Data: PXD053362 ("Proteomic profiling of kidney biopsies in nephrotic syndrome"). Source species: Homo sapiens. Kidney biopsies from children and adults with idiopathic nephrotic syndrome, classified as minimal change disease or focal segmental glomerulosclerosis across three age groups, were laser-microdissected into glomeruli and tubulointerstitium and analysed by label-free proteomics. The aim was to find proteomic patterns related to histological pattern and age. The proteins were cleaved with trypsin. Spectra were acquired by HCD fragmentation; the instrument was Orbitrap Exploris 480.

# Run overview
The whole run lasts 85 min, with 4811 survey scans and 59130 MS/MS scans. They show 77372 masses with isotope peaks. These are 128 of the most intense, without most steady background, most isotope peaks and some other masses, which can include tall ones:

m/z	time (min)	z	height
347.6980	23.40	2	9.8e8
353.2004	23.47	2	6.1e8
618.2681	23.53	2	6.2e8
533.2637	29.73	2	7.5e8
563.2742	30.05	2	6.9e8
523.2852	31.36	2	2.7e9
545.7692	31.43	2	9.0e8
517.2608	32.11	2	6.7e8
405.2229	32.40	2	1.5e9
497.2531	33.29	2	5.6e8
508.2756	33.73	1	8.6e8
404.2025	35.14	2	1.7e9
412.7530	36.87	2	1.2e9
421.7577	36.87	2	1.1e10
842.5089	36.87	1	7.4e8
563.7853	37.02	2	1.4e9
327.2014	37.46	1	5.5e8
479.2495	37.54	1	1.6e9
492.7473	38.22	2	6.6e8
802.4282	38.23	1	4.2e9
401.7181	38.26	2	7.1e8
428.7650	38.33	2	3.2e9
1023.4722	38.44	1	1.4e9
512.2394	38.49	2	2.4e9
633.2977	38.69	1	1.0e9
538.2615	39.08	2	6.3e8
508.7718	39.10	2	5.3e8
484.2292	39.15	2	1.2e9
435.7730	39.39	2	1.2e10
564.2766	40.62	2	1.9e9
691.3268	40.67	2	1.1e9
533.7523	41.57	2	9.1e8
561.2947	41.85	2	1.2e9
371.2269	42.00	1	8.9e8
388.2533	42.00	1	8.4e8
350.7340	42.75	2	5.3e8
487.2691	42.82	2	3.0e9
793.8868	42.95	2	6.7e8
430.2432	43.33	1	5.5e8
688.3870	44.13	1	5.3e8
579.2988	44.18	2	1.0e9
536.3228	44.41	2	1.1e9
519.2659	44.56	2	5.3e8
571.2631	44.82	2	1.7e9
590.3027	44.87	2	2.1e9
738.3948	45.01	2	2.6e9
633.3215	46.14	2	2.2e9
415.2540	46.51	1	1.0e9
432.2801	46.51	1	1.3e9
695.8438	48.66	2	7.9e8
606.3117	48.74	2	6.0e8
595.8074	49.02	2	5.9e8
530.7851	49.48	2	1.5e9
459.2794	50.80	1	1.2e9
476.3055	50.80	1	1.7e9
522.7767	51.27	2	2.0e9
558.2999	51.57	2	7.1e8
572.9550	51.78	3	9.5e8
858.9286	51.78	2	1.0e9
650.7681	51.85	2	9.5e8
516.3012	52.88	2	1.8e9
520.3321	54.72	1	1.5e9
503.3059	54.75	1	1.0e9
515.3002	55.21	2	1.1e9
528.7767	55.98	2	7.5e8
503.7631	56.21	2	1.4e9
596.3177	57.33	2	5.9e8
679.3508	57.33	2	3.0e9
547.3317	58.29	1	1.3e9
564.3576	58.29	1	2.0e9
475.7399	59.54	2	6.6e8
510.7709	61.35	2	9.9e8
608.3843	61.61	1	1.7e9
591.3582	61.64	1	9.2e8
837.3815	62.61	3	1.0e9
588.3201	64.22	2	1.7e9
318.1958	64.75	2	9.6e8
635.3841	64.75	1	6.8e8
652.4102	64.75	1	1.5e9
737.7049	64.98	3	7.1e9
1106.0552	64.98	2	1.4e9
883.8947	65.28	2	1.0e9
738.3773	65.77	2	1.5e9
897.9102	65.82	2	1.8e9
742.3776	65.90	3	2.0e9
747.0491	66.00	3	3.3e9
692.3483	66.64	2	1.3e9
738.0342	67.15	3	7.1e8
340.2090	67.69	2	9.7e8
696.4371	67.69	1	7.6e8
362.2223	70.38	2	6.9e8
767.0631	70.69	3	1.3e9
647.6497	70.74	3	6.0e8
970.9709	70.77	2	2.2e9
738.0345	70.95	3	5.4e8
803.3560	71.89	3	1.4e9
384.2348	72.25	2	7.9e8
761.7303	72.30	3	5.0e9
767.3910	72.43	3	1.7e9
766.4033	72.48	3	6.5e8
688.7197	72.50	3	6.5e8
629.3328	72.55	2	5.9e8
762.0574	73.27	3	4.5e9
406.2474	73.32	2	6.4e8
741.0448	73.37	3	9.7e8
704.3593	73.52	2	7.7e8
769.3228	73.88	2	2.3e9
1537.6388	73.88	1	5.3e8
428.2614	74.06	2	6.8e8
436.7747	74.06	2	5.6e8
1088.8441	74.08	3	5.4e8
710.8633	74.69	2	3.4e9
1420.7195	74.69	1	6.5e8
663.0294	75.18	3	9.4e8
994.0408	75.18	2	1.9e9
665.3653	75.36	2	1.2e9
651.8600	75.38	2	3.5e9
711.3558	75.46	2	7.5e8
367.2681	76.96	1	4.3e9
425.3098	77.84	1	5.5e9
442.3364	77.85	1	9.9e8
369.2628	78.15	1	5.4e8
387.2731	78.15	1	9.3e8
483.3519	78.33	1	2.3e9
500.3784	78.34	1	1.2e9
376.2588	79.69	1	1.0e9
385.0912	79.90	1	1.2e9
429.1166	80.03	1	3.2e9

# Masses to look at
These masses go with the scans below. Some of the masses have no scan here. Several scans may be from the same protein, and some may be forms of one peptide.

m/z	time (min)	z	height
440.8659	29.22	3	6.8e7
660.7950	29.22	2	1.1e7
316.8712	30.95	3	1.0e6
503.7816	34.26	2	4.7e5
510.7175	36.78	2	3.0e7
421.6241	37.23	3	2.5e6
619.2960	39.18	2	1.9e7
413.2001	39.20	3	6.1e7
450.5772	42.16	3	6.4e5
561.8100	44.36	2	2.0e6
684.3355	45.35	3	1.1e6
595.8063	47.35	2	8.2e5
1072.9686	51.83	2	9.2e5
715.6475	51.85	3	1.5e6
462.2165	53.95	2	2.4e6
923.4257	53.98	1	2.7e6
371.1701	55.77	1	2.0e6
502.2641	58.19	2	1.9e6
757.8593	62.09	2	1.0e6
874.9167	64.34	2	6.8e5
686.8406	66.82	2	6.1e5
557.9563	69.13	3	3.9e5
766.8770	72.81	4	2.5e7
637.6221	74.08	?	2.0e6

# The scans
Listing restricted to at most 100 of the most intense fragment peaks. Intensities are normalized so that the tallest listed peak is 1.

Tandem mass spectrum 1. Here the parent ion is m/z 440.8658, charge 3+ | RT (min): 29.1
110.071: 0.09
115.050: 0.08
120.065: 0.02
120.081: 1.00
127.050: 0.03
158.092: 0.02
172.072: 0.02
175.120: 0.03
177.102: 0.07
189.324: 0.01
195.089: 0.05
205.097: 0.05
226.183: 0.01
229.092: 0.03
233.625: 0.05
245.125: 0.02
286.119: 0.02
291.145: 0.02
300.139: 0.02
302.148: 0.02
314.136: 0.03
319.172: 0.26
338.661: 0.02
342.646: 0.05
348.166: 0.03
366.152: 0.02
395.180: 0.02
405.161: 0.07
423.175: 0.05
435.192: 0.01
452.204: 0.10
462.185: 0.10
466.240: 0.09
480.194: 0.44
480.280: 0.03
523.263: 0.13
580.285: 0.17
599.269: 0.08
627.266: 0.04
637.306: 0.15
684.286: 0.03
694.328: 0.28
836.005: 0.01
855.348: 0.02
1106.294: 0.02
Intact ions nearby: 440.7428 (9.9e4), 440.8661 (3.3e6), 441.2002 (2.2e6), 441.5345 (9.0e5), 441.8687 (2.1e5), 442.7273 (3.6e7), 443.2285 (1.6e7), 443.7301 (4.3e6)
Potential peptides:
1. HGGGGGGFGGGGFGSR, probability 0.99
Protein: Keratin, type II cytoskeletal 2 epidermal (KRT2, P35908) (or a close relative), a common contaminant
Fragment matches:
- immonium F, 120.08
- b7, 480.19
- y8, 694.33
- y3, 319.17
- y6, 580.29
- y7, 637.31
- y5, 523.26
- a7, 452.20
- b7-H2O, 462.19
- y4, 466.24
- immonium H, 110.07
- a8, 599.27
- internal GG, 115.05
- internal GF-CO, 177.10
- b6-H2O, 405.16
- b6, 423.18
- internal GF, 205.10
- b9++, 342.65
- y4++, 233.63
- b2, 195.09
- b8, 627.27
- b8++, 314.14
- y1, 175.12
- b9, 684.29
- internal GGGG, 229.09
- y8-H2O++, 338.66
- internal GGG, 172.07
- y1-NH3, 158.09
- y2-NH3, 245.13
- y3-NH3, 302.15
- b5, 366.15
- a6, 395.18
- b12, 855.35
- precursor-NH3+++, 435.19

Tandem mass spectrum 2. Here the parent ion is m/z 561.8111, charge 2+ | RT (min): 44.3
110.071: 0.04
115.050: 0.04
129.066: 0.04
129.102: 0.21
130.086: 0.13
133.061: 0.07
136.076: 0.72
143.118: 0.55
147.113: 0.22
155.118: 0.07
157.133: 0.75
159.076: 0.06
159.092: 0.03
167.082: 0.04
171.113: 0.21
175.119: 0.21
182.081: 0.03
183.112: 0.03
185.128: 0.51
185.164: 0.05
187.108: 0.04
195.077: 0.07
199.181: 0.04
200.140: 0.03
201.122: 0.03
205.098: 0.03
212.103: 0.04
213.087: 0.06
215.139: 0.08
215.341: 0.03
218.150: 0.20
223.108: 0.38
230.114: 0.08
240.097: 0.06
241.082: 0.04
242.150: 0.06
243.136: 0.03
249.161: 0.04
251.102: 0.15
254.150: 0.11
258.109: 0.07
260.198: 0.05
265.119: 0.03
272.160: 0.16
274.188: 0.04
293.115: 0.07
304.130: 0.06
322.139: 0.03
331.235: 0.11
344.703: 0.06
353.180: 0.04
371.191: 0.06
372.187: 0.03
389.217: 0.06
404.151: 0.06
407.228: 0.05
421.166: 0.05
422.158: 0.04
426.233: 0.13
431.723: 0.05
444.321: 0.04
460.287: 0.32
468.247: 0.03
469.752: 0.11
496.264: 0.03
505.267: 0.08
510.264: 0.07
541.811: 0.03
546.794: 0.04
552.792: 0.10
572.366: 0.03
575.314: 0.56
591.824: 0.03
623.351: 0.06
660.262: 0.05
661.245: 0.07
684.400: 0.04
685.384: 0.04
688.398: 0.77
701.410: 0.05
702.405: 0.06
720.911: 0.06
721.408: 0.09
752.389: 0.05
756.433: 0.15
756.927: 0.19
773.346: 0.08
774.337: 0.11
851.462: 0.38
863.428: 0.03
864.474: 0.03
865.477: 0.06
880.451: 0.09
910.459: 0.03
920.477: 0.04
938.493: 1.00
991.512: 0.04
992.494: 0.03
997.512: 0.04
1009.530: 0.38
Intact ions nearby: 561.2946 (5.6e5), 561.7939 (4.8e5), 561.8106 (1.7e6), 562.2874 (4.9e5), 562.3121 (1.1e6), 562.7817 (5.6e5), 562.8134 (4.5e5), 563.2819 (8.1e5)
Potential peptides:
1. LASYLDK[Carboxymethyl]VR, probability 0.75
Protein: Keratin, type I cytoskeletal 10 (KRT10, P13645) (or a close relative), a common contaminant, if the peptide is right
Fragment matches:
- y7, 938.49
- y5, 688.40
- a2, 157.13
- immonium Y, 136.08
- y4, 575.31
- b2, 185.13
- y8, 1009.53
- internal SY-CO, 223.11
- y6, 851.46
- y3, 460.29
- y1, 175.12
- b3, 272.16
- internal SY, 251.10
- y6++, 426.23
- y7++, 469.75
- b3-H2O, 254.15
- y8++, 505.27
- internal ASY-H2O, 304.13
- internal AS, 159.08
- y5++, 344.70
- y2, 274.19
- y7-H2O, 920.48
- y8-H2O, 991.51
- y8-H2O++, 496.26
- internal ASY, 322.14

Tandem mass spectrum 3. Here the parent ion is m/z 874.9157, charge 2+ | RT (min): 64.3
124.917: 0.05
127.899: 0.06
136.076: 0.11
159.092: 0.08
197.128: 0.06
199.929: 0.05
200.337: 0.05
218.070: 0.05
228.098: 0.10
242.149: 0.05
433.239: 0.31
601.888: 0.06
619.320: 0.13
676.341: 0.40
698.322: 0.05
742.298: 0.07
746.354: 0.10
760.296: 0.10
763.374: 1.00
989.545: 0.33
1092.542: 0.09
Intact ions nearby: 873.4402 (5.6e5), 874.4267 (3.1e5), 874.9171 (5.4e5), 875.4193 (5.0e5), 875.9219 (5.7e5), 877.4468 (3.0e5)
Potential peptides: none found

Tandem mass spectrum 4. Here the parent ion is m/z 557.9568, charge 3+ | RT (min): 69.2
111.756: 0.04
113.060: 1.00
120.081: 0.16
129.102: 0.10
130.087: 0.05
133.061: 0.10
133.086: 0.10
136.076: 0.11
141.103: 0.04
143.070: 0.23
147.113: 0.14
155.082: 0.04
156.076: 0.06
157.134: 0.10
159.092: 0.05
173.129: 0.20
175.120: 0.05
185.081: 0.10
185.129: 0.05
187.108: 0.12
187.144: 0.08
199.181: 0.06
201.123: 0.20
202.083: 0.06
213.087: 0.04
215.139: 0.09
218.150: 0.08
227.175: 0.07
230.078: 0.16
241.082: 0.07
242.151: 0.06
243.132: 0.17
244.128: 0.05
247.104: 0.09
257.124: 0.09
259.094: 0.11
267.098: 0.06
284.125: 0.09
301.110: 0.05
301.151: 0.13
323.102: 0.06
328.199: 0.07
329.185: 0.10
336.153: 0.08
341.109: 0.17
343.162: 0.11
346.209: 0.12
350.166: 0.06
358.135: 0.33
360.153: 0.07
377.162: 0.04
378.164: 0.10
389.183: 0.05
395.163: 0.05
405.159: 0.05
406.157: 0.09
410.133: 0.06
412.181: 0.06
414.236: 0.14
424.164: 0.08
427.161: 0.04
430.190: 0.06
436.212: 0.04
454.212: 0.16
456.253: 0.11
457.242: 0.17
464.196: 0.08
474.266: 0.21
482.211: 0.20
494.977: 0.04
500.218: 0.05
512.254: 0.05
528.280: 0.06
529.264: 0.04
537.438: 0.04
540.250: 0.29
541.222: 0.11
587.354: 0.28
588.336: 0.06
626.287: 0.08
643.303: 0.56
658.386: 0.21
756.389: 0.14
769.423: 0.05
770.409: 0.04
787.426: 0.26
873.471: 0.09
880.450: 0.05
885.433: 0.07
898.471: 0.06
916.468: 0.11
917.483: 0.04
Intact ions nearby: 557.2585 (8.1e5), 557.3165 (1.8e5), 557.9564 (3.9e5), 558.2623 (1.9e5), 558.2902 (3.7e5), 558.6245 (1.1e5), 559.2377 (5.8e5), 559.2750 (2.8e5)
Potential peptides:
1. NK[Carboxymethyl]LNDLEEALQQAK, probability 0.75
Protein: Keratin, type II cytoskeletal 2 epidermal (KRT2, P35908) (or a close relative), a common contaminant, if the peptide is right
Fragment matches:
- b5, 643.30
- y5, 587.35
- y7, 787.43
- y6, 658.39
- y4, 474.27
- y2-NH3, 201.12
- y4-NH3, 457.24
- y1, 147.11
- b6, 756.39
- b3, 414.24
- b2, 301.15
- y3, 346.21
- y4-H2O, 456.25
- y8, 916.47
- internal LND, 343.16
- y3-NH3, 329.19
- y1-H2O, 129.10
- b2-NH3, 284.13
- y2, 218.15
- b5-NH3, 626.29
- b7, 885.43
- y3-H2O, 328.20
- y8-H2O, 898.47
- b4, 528.28
- y7-H2O, 769.42
- y1-NH3, 130.09
- y7-NH3, 770.41
- internal K[Carboxymethyl]LND, 529.26

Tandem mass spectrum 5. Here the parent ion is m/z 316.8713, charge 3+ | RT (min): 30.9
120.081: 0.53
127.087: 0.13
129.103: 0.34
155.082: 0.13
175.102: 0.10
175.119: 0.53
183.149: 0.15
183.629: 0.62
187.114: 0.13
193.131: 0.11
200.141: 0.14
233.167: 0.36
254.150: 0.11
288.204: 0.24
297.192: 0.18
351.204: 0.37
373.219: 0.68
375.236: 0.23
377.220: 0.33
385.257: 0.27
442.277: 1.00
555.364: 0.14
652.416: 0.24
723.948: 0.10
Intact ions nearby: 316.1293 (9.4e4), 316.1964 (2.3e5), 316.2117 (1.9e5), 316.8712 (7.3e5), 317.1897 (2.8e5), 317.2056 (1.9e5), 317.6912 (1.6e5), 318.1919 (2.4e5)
Potential peptides:
1. AKPPLGPLR, probability 0.99
Protein: Cocaine esterase (CES2, O00748) (or a close relative)
Fragment matches:
- y4, 442.28
- y1, 175.12
- b4-NH3, 377.22
- y3, 385.26
- y2, 288.20
- y6, 652.42
- y7++, 375.24
- b3, 297.19
- b2, 200.14
- y5, 555.36
- internal GP-CO, 127.09
- internal GP, 155.08
- y3++, 193.13

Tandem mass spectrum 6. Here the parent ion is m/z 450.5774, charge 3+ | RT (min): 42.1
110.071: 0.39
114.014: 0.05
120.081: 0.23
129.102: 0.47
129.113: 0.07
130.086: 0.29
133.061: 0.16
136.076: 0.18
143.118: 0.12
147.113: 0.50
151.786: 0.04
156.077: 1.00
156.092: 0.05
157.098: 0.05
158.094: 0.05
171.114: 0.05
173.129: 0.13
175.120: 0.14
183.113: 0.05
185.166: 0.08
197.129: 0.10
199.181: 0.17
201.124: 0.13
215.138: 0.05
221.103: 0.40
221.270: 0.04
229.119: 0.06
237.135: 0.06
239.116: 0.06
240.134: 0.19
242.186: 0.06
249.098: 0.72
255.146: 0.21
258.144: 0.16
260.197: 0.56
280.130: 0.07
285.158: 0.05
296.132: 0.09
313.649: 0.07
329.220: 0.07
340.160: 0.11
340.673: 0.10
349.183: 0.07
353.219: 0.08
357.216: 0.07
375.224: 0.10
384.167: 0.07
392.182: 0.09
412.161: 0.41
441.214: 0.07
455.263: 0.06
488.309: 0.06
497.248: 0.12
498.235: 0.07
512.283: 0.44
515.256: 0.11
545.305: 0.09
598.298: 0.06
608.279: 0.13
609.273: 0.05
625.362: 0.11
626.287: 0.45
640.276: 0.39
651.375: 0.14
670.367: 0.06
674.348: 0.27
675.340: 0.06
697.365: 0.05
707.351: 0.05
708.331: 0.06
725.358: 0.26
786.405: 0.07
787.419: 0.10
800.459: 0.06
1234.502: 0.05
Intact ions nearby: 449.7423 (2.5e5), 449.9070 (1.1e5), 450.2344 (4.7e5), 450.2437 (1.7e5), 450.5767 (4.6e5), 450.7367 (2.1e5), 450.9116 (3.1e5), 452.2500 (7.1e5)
Potential peptides:
1. TTHTGQVLGSLVH, probability 0.99
Protein: Cocaine esterase (CES2, O00748)
Fragment matches:
- y1, 156.08
- b6, 626.29
- y5, 512.28
- immonium H, 110.07
- b7, 725.36
- y2, 255.15
- internal LGS-H2O, 240.13
- internal LGS, 258.14
- b6-H2O, 608.28
- b3, 340.16
- y6, 625.36
- b6++, 313.65
- internal VLGS, 357.22
- b5, 498.24
- b4, 441.21
- y4, 455.26
- a6, 598.30
- b7-NH3, 708.33
- y2-H2O, 237.14
- b7-H2O, 707.35
- internal GQV, 285.16
- a7, 697.37
- b6-NH3, 609.27

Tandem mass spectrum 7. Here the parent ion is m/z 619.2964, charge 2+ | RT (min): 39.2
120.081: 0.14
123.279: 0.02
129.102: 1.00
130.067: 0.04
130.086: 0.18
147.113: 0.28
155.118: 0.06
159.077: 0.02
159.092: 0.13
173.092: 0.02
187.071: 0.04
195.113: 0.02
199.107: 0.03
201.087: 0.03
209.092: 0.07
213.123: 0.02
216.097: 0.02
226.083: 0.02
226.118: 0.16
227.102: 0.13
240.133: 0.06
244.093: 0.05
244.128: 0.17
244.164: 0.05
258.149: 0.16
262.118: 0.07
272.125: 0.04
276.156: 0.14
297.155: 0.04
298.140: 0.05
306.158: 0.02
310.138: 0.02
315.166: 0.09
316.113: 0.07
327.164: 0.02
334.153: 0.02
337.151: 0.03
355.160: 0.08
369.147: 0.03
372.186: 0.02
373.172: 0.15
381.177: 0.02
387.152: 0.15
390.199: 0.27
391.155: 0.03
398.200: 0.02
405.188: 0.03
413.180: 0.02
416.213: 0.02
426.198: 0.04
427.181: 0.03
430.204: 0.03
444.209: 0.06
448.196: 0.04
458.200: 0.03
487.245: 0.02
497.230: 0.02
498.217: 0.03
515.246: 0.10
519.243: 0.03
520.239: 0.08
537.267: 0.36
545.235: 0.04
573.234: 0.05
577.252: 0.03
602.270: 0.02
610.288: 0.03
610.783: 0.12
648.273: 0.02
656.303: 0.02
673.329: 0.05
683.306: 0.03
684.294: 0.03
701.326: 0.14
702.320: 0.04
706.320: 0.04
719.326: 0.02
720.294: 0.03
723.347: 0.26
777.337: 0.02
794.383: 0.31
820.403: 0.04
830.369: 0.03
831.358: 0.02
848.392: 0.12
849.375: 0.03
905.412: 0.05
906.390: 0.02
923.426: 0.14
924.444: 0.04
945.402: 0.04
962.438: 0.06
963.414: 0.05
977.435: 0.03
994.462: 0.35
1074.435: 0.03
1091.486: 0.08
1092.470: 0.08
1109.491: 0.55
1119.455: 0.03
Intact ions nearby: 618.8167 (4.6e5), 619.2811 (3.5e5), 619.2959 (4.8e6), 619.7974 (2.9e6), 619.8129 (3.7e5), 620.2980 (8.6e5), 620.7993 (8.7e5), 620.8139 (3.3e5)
Potential peptides:
1. KDAEAWFNEK, probability 0.99
Protein: Keratin, type I cytoskeletal 10 (KRT10, P13645) (or a close relative), a common contaminant
Fragment matches:
- y1-H2O, 129.10
- y9, 1109.49
- y4, 537.27
- y8, 994.46
- y6, 794.38
- y1, 147.11
- y3, 390.20
- y5, 723.35
- y1-NH3, 130.09
- b2, 244.13
- b2-H2O, 226.12
- y3-NH3, 373.17
- internal DAEA, 387.15
- y2, 276.16
- y7, 923.43
- immonium F, 120.08
- b6, 701.33
- immonium W, 159.09
- b2-NH3, 227.10
- b7, 848.39
- precursor-NH3++, 610.78
- b5, 515.25
- b3, 315.17
- y4-NH3, 520.24
- y9-NH3, 1092.47
- b9, 1091.49
- internal DAE, 316.11
- internal FN, 262.12
- b4, 444.21
- b8, 962.44
- internal NE, 244.09
- a6, 673.33
- y7-H2O, 905.41
- b3-NH3, 298.14
- b8-NH3, 945.40
- internal WFN, 448.20
- a7, 820.40
- internal DA, 187.07
- internal AEA, 272.13
- b4-H2O, 426.20
- y5-NH3, 706.32
- b3-H2O, 297.16
- internal AE, 201.09
- internal AEAW, 458.20
- b4-NH3, 427.18
- precursor-H2O++, 610.29
- b6-NH3, 684.29
- b5-NH3, 498.22
- y8-NH3, 977.44
- internal WF, 334.15
- a4, 416.21
- internal NE-H2O, 226.08
- internal WF-CO, 306.16
- y3-H2O, 372.19
- internal NE-CO, 216.10
- internal AE-CO, 173.09
- internal DA-CO, 159.08

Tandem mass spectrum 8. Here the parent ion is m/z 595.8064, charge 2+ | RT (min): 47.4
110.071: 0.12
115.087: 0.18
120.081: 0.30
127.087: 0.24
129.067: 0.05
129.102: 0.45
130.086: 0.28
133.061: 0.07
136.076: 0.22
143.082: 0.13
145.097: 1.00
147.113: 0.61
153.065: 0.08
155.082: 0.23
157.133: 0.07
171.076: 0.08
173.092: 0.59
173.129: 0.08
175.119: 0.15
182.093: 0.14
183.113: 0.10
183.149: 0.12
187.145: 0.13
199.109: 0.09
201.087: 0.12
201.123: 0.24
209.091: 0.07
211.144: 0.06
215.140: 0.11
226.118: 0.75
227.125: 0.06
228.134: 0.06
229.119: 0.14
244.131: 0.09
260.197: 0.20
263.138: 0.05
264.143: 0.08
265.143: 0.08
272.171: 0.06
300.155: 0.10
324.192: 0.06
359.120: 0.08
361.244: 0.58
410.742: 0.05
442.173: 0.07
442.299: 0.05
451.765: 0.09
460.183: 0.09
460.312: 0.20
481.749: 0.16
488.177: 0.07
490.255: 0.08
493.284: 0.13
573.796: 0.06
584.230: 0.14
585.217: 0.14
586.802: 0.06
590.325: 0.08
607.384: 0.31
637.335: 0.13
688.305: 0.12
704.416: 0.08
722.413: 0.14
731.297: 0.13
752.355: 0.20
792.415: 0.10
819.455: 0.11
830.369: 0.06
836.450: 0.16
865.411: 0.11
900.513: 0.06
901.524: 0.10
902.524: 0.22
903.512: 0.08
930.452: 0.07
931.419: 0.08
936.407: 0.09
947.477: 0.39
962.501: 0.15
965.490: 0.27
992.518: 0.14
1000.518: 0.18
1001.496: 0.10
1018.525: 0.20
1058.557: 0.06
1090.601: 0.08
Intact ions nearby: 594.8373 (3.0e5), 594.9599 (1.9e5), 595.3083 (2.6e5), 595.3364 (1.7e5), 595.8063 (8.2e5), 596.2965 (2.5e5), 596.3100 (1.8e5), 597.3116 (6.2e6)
Potential peptides:
1. TAAE[Dehydrated]NDFVTLK, probability 0.85
Protein: Keratin, type II cytoskeletal 2 epidermal (KRT2, P35908) (or a close relative), a common contaminant
Fragment matches:
- a2, 145.10
- b3-H2O, 226.12
- y1, 147.11
- b2, 173.09
- y3, 361.24
- y1-H2O, 129.10
- y8, 947.48
- y5, 607.38
- immonium F, 120.08
- y1-NH3, 130.09
- internal VT, 201.12
- b2-H2O, 155.08
- y2, 260.20
- y9, 1018.53
- y4, 460.31
- internal AA-CO, 115.09
- y9-H2O, 1000.52
- y7, 836.45
- y6, 722.41
- b6, 584.23
- b7, 731.30
- internal AA, 143.08
- internal TL-CO, 187.15
- internal TL, 215.14
- y9-NH3, 1001.50
- internal VT-H2O, 183.11
- b3, 244.13
- b9, 931.42
- internal VT-CO, 173.13
- internal E[Dehydrated]NDF, 488.18
- y8-NH3, 930.45
- b8, 830.37
- precursor-H2O++, 586.80
- y4-H2O, 442.30

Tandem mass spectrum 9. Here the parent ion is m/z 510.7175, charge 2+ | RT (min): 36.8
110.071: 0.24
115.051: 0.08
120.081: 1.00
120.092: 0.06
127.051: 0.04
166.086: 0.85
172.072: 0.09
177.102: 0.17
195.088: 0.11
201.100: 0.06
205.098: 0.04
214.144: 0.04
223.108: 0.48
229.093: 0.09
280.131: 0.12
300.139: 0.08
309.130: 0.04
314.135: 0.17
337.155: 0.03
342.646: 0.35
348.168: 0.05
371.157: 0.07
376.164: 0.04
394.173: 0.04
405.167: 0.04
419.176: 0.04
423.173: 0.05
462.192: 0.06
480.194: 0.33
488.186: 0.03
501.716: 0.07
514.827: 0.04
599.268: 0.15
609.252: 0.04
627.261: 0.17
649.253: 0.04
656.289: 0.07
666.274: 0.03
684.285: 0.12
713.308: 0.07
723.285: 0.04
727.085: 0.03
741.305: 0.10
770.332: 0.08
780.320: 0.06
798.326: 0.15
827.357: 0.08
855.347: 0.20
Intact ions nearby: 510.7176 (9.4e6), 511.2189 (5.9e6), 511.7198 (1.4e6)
Relative to scan 1, this peptide measures about 300.16 Da lighter. The peaks in common include scan 1's b2, b6, b7, b8, b8++, b9, b9++ and b12. Shifted by that mass: that scan's y4 to 166.09 (y1 here), y5 to 223.11 (y2 here), y6 to 280.13 (y3 here), y7 to 337.16 (y4 here), y8 to 394.17 (y5 here).
Potential peptides:
1. HGGGGGGFGGGGF, probability 0.99
Protein: Keratin, type II cytoskeletal 2 epidermal (KRT2, P35908) (or a close relative), a common contaminant
Fragment matches:
- immonium F, 120.08
- y1, 166.09
- y2, 223.11
- b9++, 342.65
- b7, 480.19
- immonium H, 110.07
- b12, 855.35
- b8, 627.26
- b8++, 314.14
- b11, 798.33
- a8, 599.27
- b9, 684.29
- y3, 280.13
- b2, 195.09
- b10, 741.31
- internal GGGG, 229.09
- internal GGG, 172.07
- internal GG, 115.05
- a12, 827.36
- a11, 770.33
- a10, 713.31
- b10++, 371.16
- precursor-H2O++, 501.72
- a9, 656.29
- b7-H2O, 462.19
- b11-H2O, 780.32
- b6, 423.17
- y5, 394.17
- b8-H2O, 609.25
- b6-H2O, 405.17
- b10-H2O, 723.29
- b12-H2O++, 419.18
- b4, 309.13
- y2-H2O, 205.10
- y4, 337.16
- b9-H2O, 666.27

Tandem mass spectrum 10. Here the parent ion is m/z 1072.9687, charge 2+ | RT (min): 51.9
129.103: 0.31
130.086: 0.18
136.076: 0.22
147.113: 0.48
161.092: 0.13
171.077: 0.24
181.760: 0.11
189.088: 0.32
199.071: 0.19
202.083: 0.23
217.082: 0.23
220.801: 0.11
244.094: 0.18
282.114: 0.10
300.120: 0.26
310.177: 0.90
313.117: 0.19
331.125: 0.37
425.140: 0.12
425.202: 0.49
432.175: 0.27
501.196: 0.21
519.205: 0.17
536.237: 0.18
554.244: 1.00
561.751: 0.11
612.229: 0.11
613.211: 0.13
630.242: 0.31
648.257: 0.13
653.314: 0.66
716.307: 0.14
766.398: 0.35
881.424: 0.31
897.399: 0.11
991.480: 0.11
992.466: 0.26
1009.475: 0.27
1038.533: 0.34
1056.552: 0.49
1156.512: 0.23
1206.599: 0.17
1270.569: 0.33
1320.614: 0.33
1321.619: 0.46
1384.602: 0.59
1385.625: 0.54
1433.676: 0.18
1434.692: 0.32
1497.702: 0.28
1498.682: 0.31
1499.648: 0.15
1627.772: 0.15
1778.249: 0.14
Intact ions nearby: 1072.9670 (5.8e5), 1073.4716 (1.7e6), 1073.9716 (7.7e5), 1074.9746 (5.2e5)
Potential peptides:
1. TSQ[Deamidated]NSELNNM[Oxidation]QDLVEDYK, probability 0.85
2. TSQN[Deamidated]SELNNM[Oxidation]QDLVEDYK, probability 0.10
The fragments leave the site open.
Protein: Keratin, type II cytoskeletal 2 epidermal (KRT2, P35908) (or a close relative), a common contaminant
Fragment matches (first sequence):
- y4, 554.24
- y2, 310.18
- y5, 653.31
- y11, 1384.60
- y3, 425.20
- y1, 147.11
- y11-CH4SO isotope, 1321.62
- internal SQ[Deamidated]N, 331.13
- y6, 766.40
- y11-CH4SO, 1320.61
- y10, 1270.57
- b2, 189.09
- b6-H2O, 630.24
- y7, 881.42
- y1-H2O, 129.10
- y12, 1497.70
- y8, 1009.48
- b4, 432.18
- b3-H2O, 300.12
- y8-NH3, 992.47
- b2-H2O, 171.08
- internal NS, 202.08
- internal SQ[Deamidated], 217.08
- y9, 1156.51
- immonium Y, 136.08
- b5-H2O, 501.20
- internal SQ[Deamidated]N-H2O, 313.12
- internal SQ[Deamidated]-H2O, 199.07
- y4-H2O, 536.24
- y1-NH3, 130.09
- internal Q[Deamidated]N, 244.09
- b5, 519.21
- b6, 648.26
- a2, 161.09
- y8-H2O, 991.48

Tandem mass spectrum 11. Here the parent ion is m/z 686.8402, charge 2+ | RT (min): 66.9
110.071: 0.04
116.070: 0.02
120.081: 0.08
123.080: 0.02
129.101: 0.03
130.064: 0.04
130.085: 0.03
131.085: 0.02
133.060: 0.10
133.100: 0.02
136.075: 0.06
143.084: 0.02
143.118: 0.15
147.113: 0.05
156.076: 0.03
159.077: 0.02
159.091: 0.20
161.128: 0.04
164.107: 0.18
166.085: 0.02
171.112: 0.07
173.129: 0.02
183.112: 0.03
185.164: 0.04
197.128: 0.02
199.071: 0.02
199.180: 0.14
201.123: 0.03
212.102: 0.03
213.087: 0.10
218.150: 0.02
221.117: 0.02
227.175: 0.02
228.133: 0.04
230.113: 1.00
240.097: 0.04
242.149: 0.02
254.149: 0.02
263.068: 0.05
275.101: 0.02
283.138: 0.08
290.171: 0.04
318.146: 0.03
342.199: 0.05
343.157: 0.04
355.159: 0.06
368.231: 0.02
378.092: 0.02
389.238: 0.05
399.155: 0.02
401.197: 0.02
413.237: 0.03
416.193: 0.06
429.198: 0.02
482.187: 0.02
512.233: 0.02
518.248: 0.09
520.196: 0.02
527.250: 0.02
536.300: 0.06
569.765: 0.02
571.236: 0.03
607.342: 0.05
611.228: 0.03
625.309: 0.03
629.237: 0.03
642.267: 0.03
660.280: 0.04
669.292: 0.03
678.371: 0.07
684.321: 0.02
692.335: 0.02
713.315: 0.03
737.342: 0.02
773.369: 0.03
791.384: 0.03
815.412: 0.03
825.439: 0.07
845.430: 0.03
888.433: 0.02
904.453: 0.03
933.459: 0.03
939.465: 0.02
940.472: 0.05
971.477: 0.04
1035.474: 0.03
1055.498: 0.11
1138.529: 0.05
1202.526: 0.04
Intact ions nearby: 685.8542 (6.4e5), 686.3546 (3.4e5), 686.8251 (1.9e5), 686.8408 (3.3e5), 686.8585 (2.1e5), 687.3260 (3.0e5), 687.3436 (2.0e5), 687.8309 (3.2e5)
Potential peptides:
1. LIDAETTAAAWPN, probability 0.99
Protein: Triokinase/FMN cyclase (TKFC, Q3LXA3)
Fragment matches:
- y2, 230.11
- immonium W, 159.09
- a2, 199.18
- y1, 133.06
- y2-NH3, 213.09
- y3, 416.19
- b3, 342.20
- y2-H2O, 212.10
- b6-H2O, 625.31
- b8, 815.41
- b4, 413.24
- y7-NH3, 713.32
- b2, 227.18
- b10-H2O, 939.47
- internal IDAE, 429.20

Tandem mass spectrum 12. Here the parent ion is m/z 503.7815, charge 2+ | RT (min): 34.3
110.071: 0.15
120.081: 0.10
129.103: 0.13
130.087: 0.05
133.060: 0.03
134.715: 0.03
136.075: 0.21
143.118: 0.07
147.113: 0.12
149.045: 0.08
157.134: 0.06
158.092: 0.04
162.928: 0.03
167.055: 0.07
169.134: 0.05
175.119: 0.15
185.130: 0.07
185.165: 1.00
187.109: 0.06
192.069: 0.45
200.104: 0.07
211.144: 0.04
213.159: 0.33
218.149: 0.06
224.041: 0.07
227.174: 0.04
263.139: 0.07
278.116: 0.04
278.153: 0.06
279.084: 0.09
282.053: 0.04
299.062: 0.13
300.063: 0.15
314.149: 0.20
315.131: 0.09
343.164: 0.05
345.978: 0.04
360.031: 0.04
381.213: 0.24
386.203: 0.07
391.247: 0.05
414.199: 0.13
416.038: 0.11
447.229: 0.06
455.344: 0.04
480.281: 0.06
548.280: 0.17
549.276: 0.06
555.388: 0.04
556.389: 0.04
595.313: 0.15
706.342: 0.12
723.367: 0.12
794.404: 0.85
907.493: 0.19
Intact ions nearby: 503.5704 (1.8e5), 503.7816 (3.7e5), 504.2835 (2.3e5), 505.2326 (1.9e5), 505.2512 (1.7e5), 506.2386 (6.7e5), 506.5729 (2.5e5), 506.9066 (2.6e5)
Potential peptides:
1. VLAQDVYAK, probability 0.99
Protein: Gephyrin (GPHN, Q9NQX3)
Fragment matches:
- a2, 185.17
- y7, 794.40
- b2, 213.16
- y3, 381.21
- immonium Y, 136.08
- y8, 907.49
- y5, 595.31
- y1-H2O, 129.10
- internal AQDV, 414.20
- y1, 147.11
- y6, 723.37
- y6-NH3, 706.34
- internal AQD, 315.13
- internal LA, 185.13
- internal AQ, 200.10
- internal VY, 263.14
- y2, 218.15
- internal LA-CO, 157.13
- y4, 480.28
- y1-NH3, 130.09
- internal QDV, 343.16

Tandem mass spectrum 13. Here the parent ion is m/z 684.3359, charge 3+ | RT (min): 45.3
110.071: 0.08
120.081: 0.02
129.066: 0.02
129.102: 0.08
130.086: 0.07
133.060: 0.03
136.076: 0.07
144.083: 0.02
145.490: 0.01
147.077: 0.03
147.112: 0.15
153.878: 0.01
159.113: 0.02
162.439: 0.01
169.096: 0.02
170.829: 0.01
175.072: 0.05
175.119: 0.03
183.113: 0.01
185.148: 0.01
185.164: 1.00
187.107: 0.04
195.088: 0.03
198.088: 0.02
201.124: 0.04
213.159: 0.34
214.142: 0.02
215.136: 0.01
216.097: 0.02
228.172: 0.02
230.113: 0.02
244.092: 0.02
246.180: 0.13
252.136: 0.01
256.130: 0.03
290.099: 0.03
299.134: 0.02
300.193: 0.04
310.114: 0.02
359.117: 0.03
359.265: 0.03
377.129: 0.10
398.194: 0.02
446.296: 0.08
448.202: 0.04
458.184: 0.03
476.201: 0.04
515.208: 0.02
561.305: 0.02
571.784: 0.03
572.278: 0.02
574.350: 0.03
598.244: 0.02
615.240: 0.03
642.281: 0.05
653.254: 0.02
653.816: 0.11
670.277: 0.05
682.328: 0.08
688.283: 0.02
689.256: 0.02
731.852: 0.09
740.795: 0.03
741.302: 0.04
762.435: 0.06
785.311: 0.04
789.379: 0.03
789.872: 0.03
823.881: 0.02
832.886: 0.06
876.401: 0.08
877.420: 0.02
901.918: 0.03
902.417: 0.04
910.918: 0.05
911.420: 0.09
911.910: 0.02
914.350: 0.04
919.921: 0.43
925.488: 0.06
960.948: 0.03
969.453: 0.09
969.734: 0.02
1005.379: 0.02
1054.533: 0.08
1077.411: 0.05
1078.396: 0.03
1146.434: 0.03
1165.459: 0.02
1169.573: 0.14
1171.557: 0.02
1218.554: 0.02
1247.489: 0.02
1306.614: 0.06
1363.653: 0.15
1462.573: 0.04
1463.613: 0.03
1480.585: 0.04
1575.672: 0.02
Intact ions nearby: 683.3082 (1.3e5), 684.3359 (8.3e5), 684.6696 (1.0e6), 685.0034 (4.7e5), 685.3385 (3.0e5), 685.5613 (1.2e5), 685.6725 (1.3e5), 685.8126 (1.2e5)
Potential peptides:
1. IVSSSDVGHDEYSTQSLVK, probability 0.99
Protein: Spectrin beta chain, non-erythrocytic 1 (SPTBN1, Q01082)
Fragment matches:
- a2, 185.16
- y17++, 919.92
- b2, 213.16
- y1, 147.11
- y12, 1363.65
- y10, 1169.57
- y2, 246.18
- y11++, 653.82
- internal SSSD, 377.13
- y17-NH3++, 911.42
- y13++, 731.85
- y18++, 969.45
- y9, 1054.53
- y1-H2O, 129.10
- y12++, 682.33
- y4, 446.30
- y16++, 876.40
- immonium H, 110.07
- y1-NH3, 130.09
- immonium Y, 136.08
- y7, 762.44
- y15++, 832.89
- y11, 1306.61
- y8, 925.49
- internal SS, 175.07
- y17-H2O++, 910.92
- internal VS, 187.11
- internal SL, 201.12
- b3, 300.19
- internal SS-CO, 147.08
- y3, 359.27
- internal GH, 195.09
- y5, 574.35
- internal SSD, 290.10
- y14++, 789.38
- y18-NH3++, 960.95
- internal GHD, 310.11
- internal QS, 216.10
- internal TQ, 230.11
- y15-H2O++, 823.88
- internal VS-CO, 159.11
- internal VS-H2O, 169.10
- internal QS-H2O, 198.09
- y2-H2O, 228.17
- y4-NH3++, 215.14
- internal SL-H2O, 183.11

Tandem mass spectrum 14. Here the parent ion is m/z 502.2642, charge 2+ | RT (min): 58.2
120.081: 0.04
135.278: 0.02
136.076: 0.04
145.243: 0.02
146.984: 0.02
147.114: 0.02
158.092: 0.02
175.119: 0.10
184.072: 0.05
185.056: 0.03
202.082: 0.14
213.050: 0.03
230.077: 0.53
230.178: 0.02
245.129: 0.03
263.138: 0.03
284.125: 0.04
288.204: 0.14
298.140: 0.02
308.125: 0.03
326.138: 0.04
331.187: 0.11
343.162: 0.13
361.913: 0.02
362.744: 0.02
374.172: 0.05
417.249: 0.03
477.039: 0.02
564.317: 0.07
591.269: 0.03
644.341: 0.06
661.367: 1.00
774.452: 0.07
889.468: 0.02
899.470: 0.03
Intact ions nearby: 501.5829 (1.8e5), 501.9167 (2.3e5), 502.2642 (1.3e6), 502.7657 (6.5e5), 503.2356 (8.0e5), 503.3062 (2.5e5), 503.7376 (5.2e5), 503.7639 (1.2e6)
Potential peptides:
1. NDIPFELR, probability 0.99
Protein: Glutathione S-transferase theta-1 (GSTT1, P30711)
Fragment matches:
- y5, 661.37
- b2, 230.08
- a2, 202.08
- y2, 288.20
- b3, 343.16
- y5++, 331.19
- y1, 175.12
- y4, 564.32
- y6, 774.45
- y5-NH3, 644.34
- internal PFE, 374.17
- immonium F, 120.08
- b3-NH3, 326.14
- y3, 417.25
- internal PF, 245.13
- b2-NH3, 213.05
- y1-NH3, 158.09

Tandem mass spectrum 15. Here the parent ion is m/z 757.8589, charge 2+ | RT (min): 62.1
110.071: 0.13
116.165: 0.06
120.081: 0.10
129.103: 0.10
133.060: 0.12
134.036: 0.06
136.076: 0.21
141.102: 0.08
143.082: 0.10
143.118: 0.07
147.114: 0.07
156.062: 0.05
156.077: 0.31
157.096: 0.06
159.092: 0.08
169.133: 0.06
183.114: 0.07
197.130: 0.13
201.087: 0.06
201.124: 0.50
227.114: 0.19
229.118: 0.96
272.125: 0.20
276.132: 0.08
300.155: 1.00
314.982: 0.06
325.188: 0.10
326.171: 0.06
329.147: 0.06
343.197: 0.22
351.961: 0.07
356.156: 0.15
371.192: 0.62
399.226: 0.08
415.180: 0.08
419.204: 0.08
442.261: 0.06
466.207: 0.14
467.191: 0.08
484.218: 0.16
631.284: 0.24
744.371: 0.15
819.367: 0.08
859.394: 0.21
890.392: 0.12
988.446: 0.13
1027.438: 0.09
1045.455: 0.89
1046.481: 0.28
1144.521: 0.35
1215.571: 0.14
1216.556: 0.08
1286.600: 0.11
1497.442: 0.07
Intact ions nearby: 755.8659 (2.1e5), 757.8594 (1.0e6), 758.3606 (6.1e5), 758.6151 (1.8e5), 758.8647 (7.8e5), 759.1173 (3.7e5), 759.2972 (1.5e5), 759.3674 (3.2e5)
Potential peptides:
1. VEAAVGEDLFQEAH, probability 0.99
Protein: Glutathione S-transferase theta-1 (GSTT1, P30711)
Fragment matches:
- b3, 300.16
- b2, 229.12
- y9, 1045.46
- b4, 371.19
- a2, 201.12
- y10, 1144.52
- y1, 156.08
- y5, 631.28
- a4, 343.20
- y7, 859.39
- internal EAA, 272.13
- y2, 227.11
- y4, 484.22
- y6, 744.37
- y3, 356.16
- y11, 1215.57
- y4-H2O, 466.21
- immonium H, 110.07
- y12, 1286.60
- internal VG-CO, 129.10
- immonium F, 120.08
- internal AA, 143.08
- y9-H2O, 1027.44
- internal FQ, 276.13
- y4-NH3, 467.19
- internal GEDL, 415.18
- internal VG, 157.10
- internal EA, 201.09
- internal QEA, 329.15

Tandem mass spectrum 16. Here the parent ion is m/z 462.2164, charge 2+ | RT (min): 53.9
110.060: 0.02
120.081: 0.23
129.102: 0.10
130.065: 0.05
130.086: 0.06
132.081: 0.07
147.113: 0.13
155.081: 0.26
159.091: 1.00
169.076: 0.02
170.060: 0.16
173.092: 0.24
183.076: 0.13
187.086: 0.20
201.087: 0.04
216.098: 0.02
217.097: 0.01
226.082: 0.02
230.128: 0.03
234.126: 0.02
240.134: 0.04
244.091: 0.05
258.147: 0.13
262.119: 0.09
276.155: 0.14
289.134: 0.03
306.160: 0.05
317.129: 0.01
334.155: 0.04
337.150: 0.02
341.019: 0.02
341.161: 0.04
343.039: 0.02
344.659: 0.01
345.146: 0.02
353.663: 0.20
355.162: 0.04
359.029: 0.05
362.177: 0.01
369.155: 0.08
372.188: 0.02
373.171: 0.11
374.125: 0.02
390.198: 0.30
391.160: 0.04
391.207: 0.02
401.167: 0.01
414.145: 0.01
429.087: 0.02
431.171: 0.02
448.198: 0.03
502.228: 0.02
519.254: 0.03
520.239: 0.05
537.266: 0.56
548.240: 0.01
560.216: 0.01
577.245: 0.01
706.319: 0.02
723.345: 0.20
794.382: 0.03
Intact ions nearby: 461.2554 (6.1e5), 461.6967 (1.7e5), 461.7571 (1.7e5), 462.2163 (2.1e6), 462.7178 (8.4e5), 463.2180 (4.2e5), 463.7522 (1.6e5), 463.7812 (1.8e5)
Against scan 7, the neutral mass is about 314.16 Da lighter. Shared peaks include that scan's y1, y2, y3, y4, y5 and y6. Moved by the same mass: that scan's b5 to 201.09 (b2 here).
Potential peptides:
1. EAWFNEK, probability 0.99
Protein: Keratin, type I cytoskeletal 10 (KRT10, P13645) (or a close relative), a common contaminant
Fragment matches:
- immonium W, 159.09
- y4, 537.27
- y3, 390.20
- a2, 173.09
- immonium F, 120.08
- y5, 723.35
- y5-NH3++, 353.66
- y2, 276.16
- b2-H2O, 183.08
- y2-H2O, 258.15
- y1, 147.11
- y3-NH3, 373.17
- y1-H2O, 129.10
- internal FN, 262.12
- b3-H2O, 369.16
- y1-NH3, 130.09
- internal WF-CO, 306.16
- y4-NH3, 520.24
- internal NE, 244.09
- b2, 201.09
- internal FNE, 391.16
- internal WF, 334.16
- y6, 794.38
- y4-H2O, 519.25
- internal WFN, 448.20
- internal NE-CO, 216.10
- y5-NH3, 706.32
- internal NE-H2O, 226.08
- y3-H2O, 372.19
- y5++, 362.18

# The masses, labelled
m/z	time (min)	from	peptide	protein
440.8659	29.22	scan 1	HGGGGGGFGGGGFGSR	KRT2 (or a close relative), a contaminant
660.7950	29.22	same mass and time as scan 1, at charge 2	HGGGGGGFGGGGFGSR	KRT2 (or a close relative), a contaminant
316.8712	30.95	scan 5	AKPPLGPLR	CES2 (or a close relative)
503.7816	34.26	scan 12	VLAQDVYAK	GPHN
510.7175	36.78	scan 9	HGGGGGGFGGGGF	KRT2 (or a close relative), a contaminant
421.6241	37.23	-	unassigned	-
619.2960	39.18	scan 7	KDAEAWFNEK	KRT10 (or a close relative), a contaminant
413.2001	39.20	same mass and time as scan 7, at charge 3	KDAEAWFNEK	KRT10 (or a close relative), a contaminant
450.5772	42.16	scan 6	TTHTGQVLGSLVH	CES2
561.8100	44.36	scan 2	LASYLDK[Carboxymethyl]VR (uncertain)	KRT10 (or a close relative), a contaminant, if the peptide is right
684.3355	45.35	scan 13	IVSSSDVGHDEYSTQSLVK	SPTBN1
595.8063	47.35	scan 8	TAAE[Dehydrated]NDFVTLK	KRT2 (or a close relative), a contaminant
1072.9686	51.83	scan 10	TSQ[Deamidated]NSELNNM[Oxidation]QDLVEDYK (site uncertain)	KRT2 (or a close relative), a contaminant
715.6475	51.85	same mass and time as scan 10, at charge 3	TSQ[Deamidated]NSELNNM[Oxidation]QDLVEDYK (site uncertain)	KRT2 (or a close relative), a contaminant
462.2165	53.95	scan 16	EAWFNEK	KRT10 (or a close relative), a contaminant
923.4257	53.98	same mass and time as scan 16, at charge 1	EAWFNEK	KRT10 (or a close relative), a contaminant
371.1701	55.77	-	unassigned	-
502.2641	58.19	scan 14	NDIPFELR	GSTT1
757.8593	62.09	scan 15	VEAAVGEDLFQEAH	GSTT1
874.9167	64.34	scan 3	unassigned	-
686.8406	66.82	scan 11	LIDAETTAAAWPN	TKFC
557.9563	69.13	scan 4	NK[Carboxymethyl]LNDLEEALQQAK (uncertain)	KRT2 (or a close relative), a contaminant, if the peptide is right
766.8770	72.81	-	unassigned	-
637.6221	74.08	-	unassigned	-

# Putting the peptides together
- Scans 1, 8, 9 and 10: 4 peptides of Keratin, type II cytoskeletal 2 epidermal (KRT2, P35908), a common contaminant. These scans cover residues 46-61, 248-265 and 276-286 of its 639 residues. Scan 4 may belong here too.
- Scans 5 and 6: 2 peptides of Cocaine esterase (CES2, O00748). These scans cover residues 35-47 and 64-72 of its 559 residues. 1 of the peptides could also come from a close relative.
- Scans 7 and 16: 2 peptides of Keratin, type I cytoskeletal 10 (KRT10, P13645), a common contaminant. These scans cover residues 334-343 of its 584 residues. Each could also come from a close relative. Scan 2 may belong here too.
- Scans 14 and 15: 2 peptides of Glutathione S-transferase theta-1 (GSTT1, P30711). These scans cover residues 24-31 and 198-211 of its 240 residues.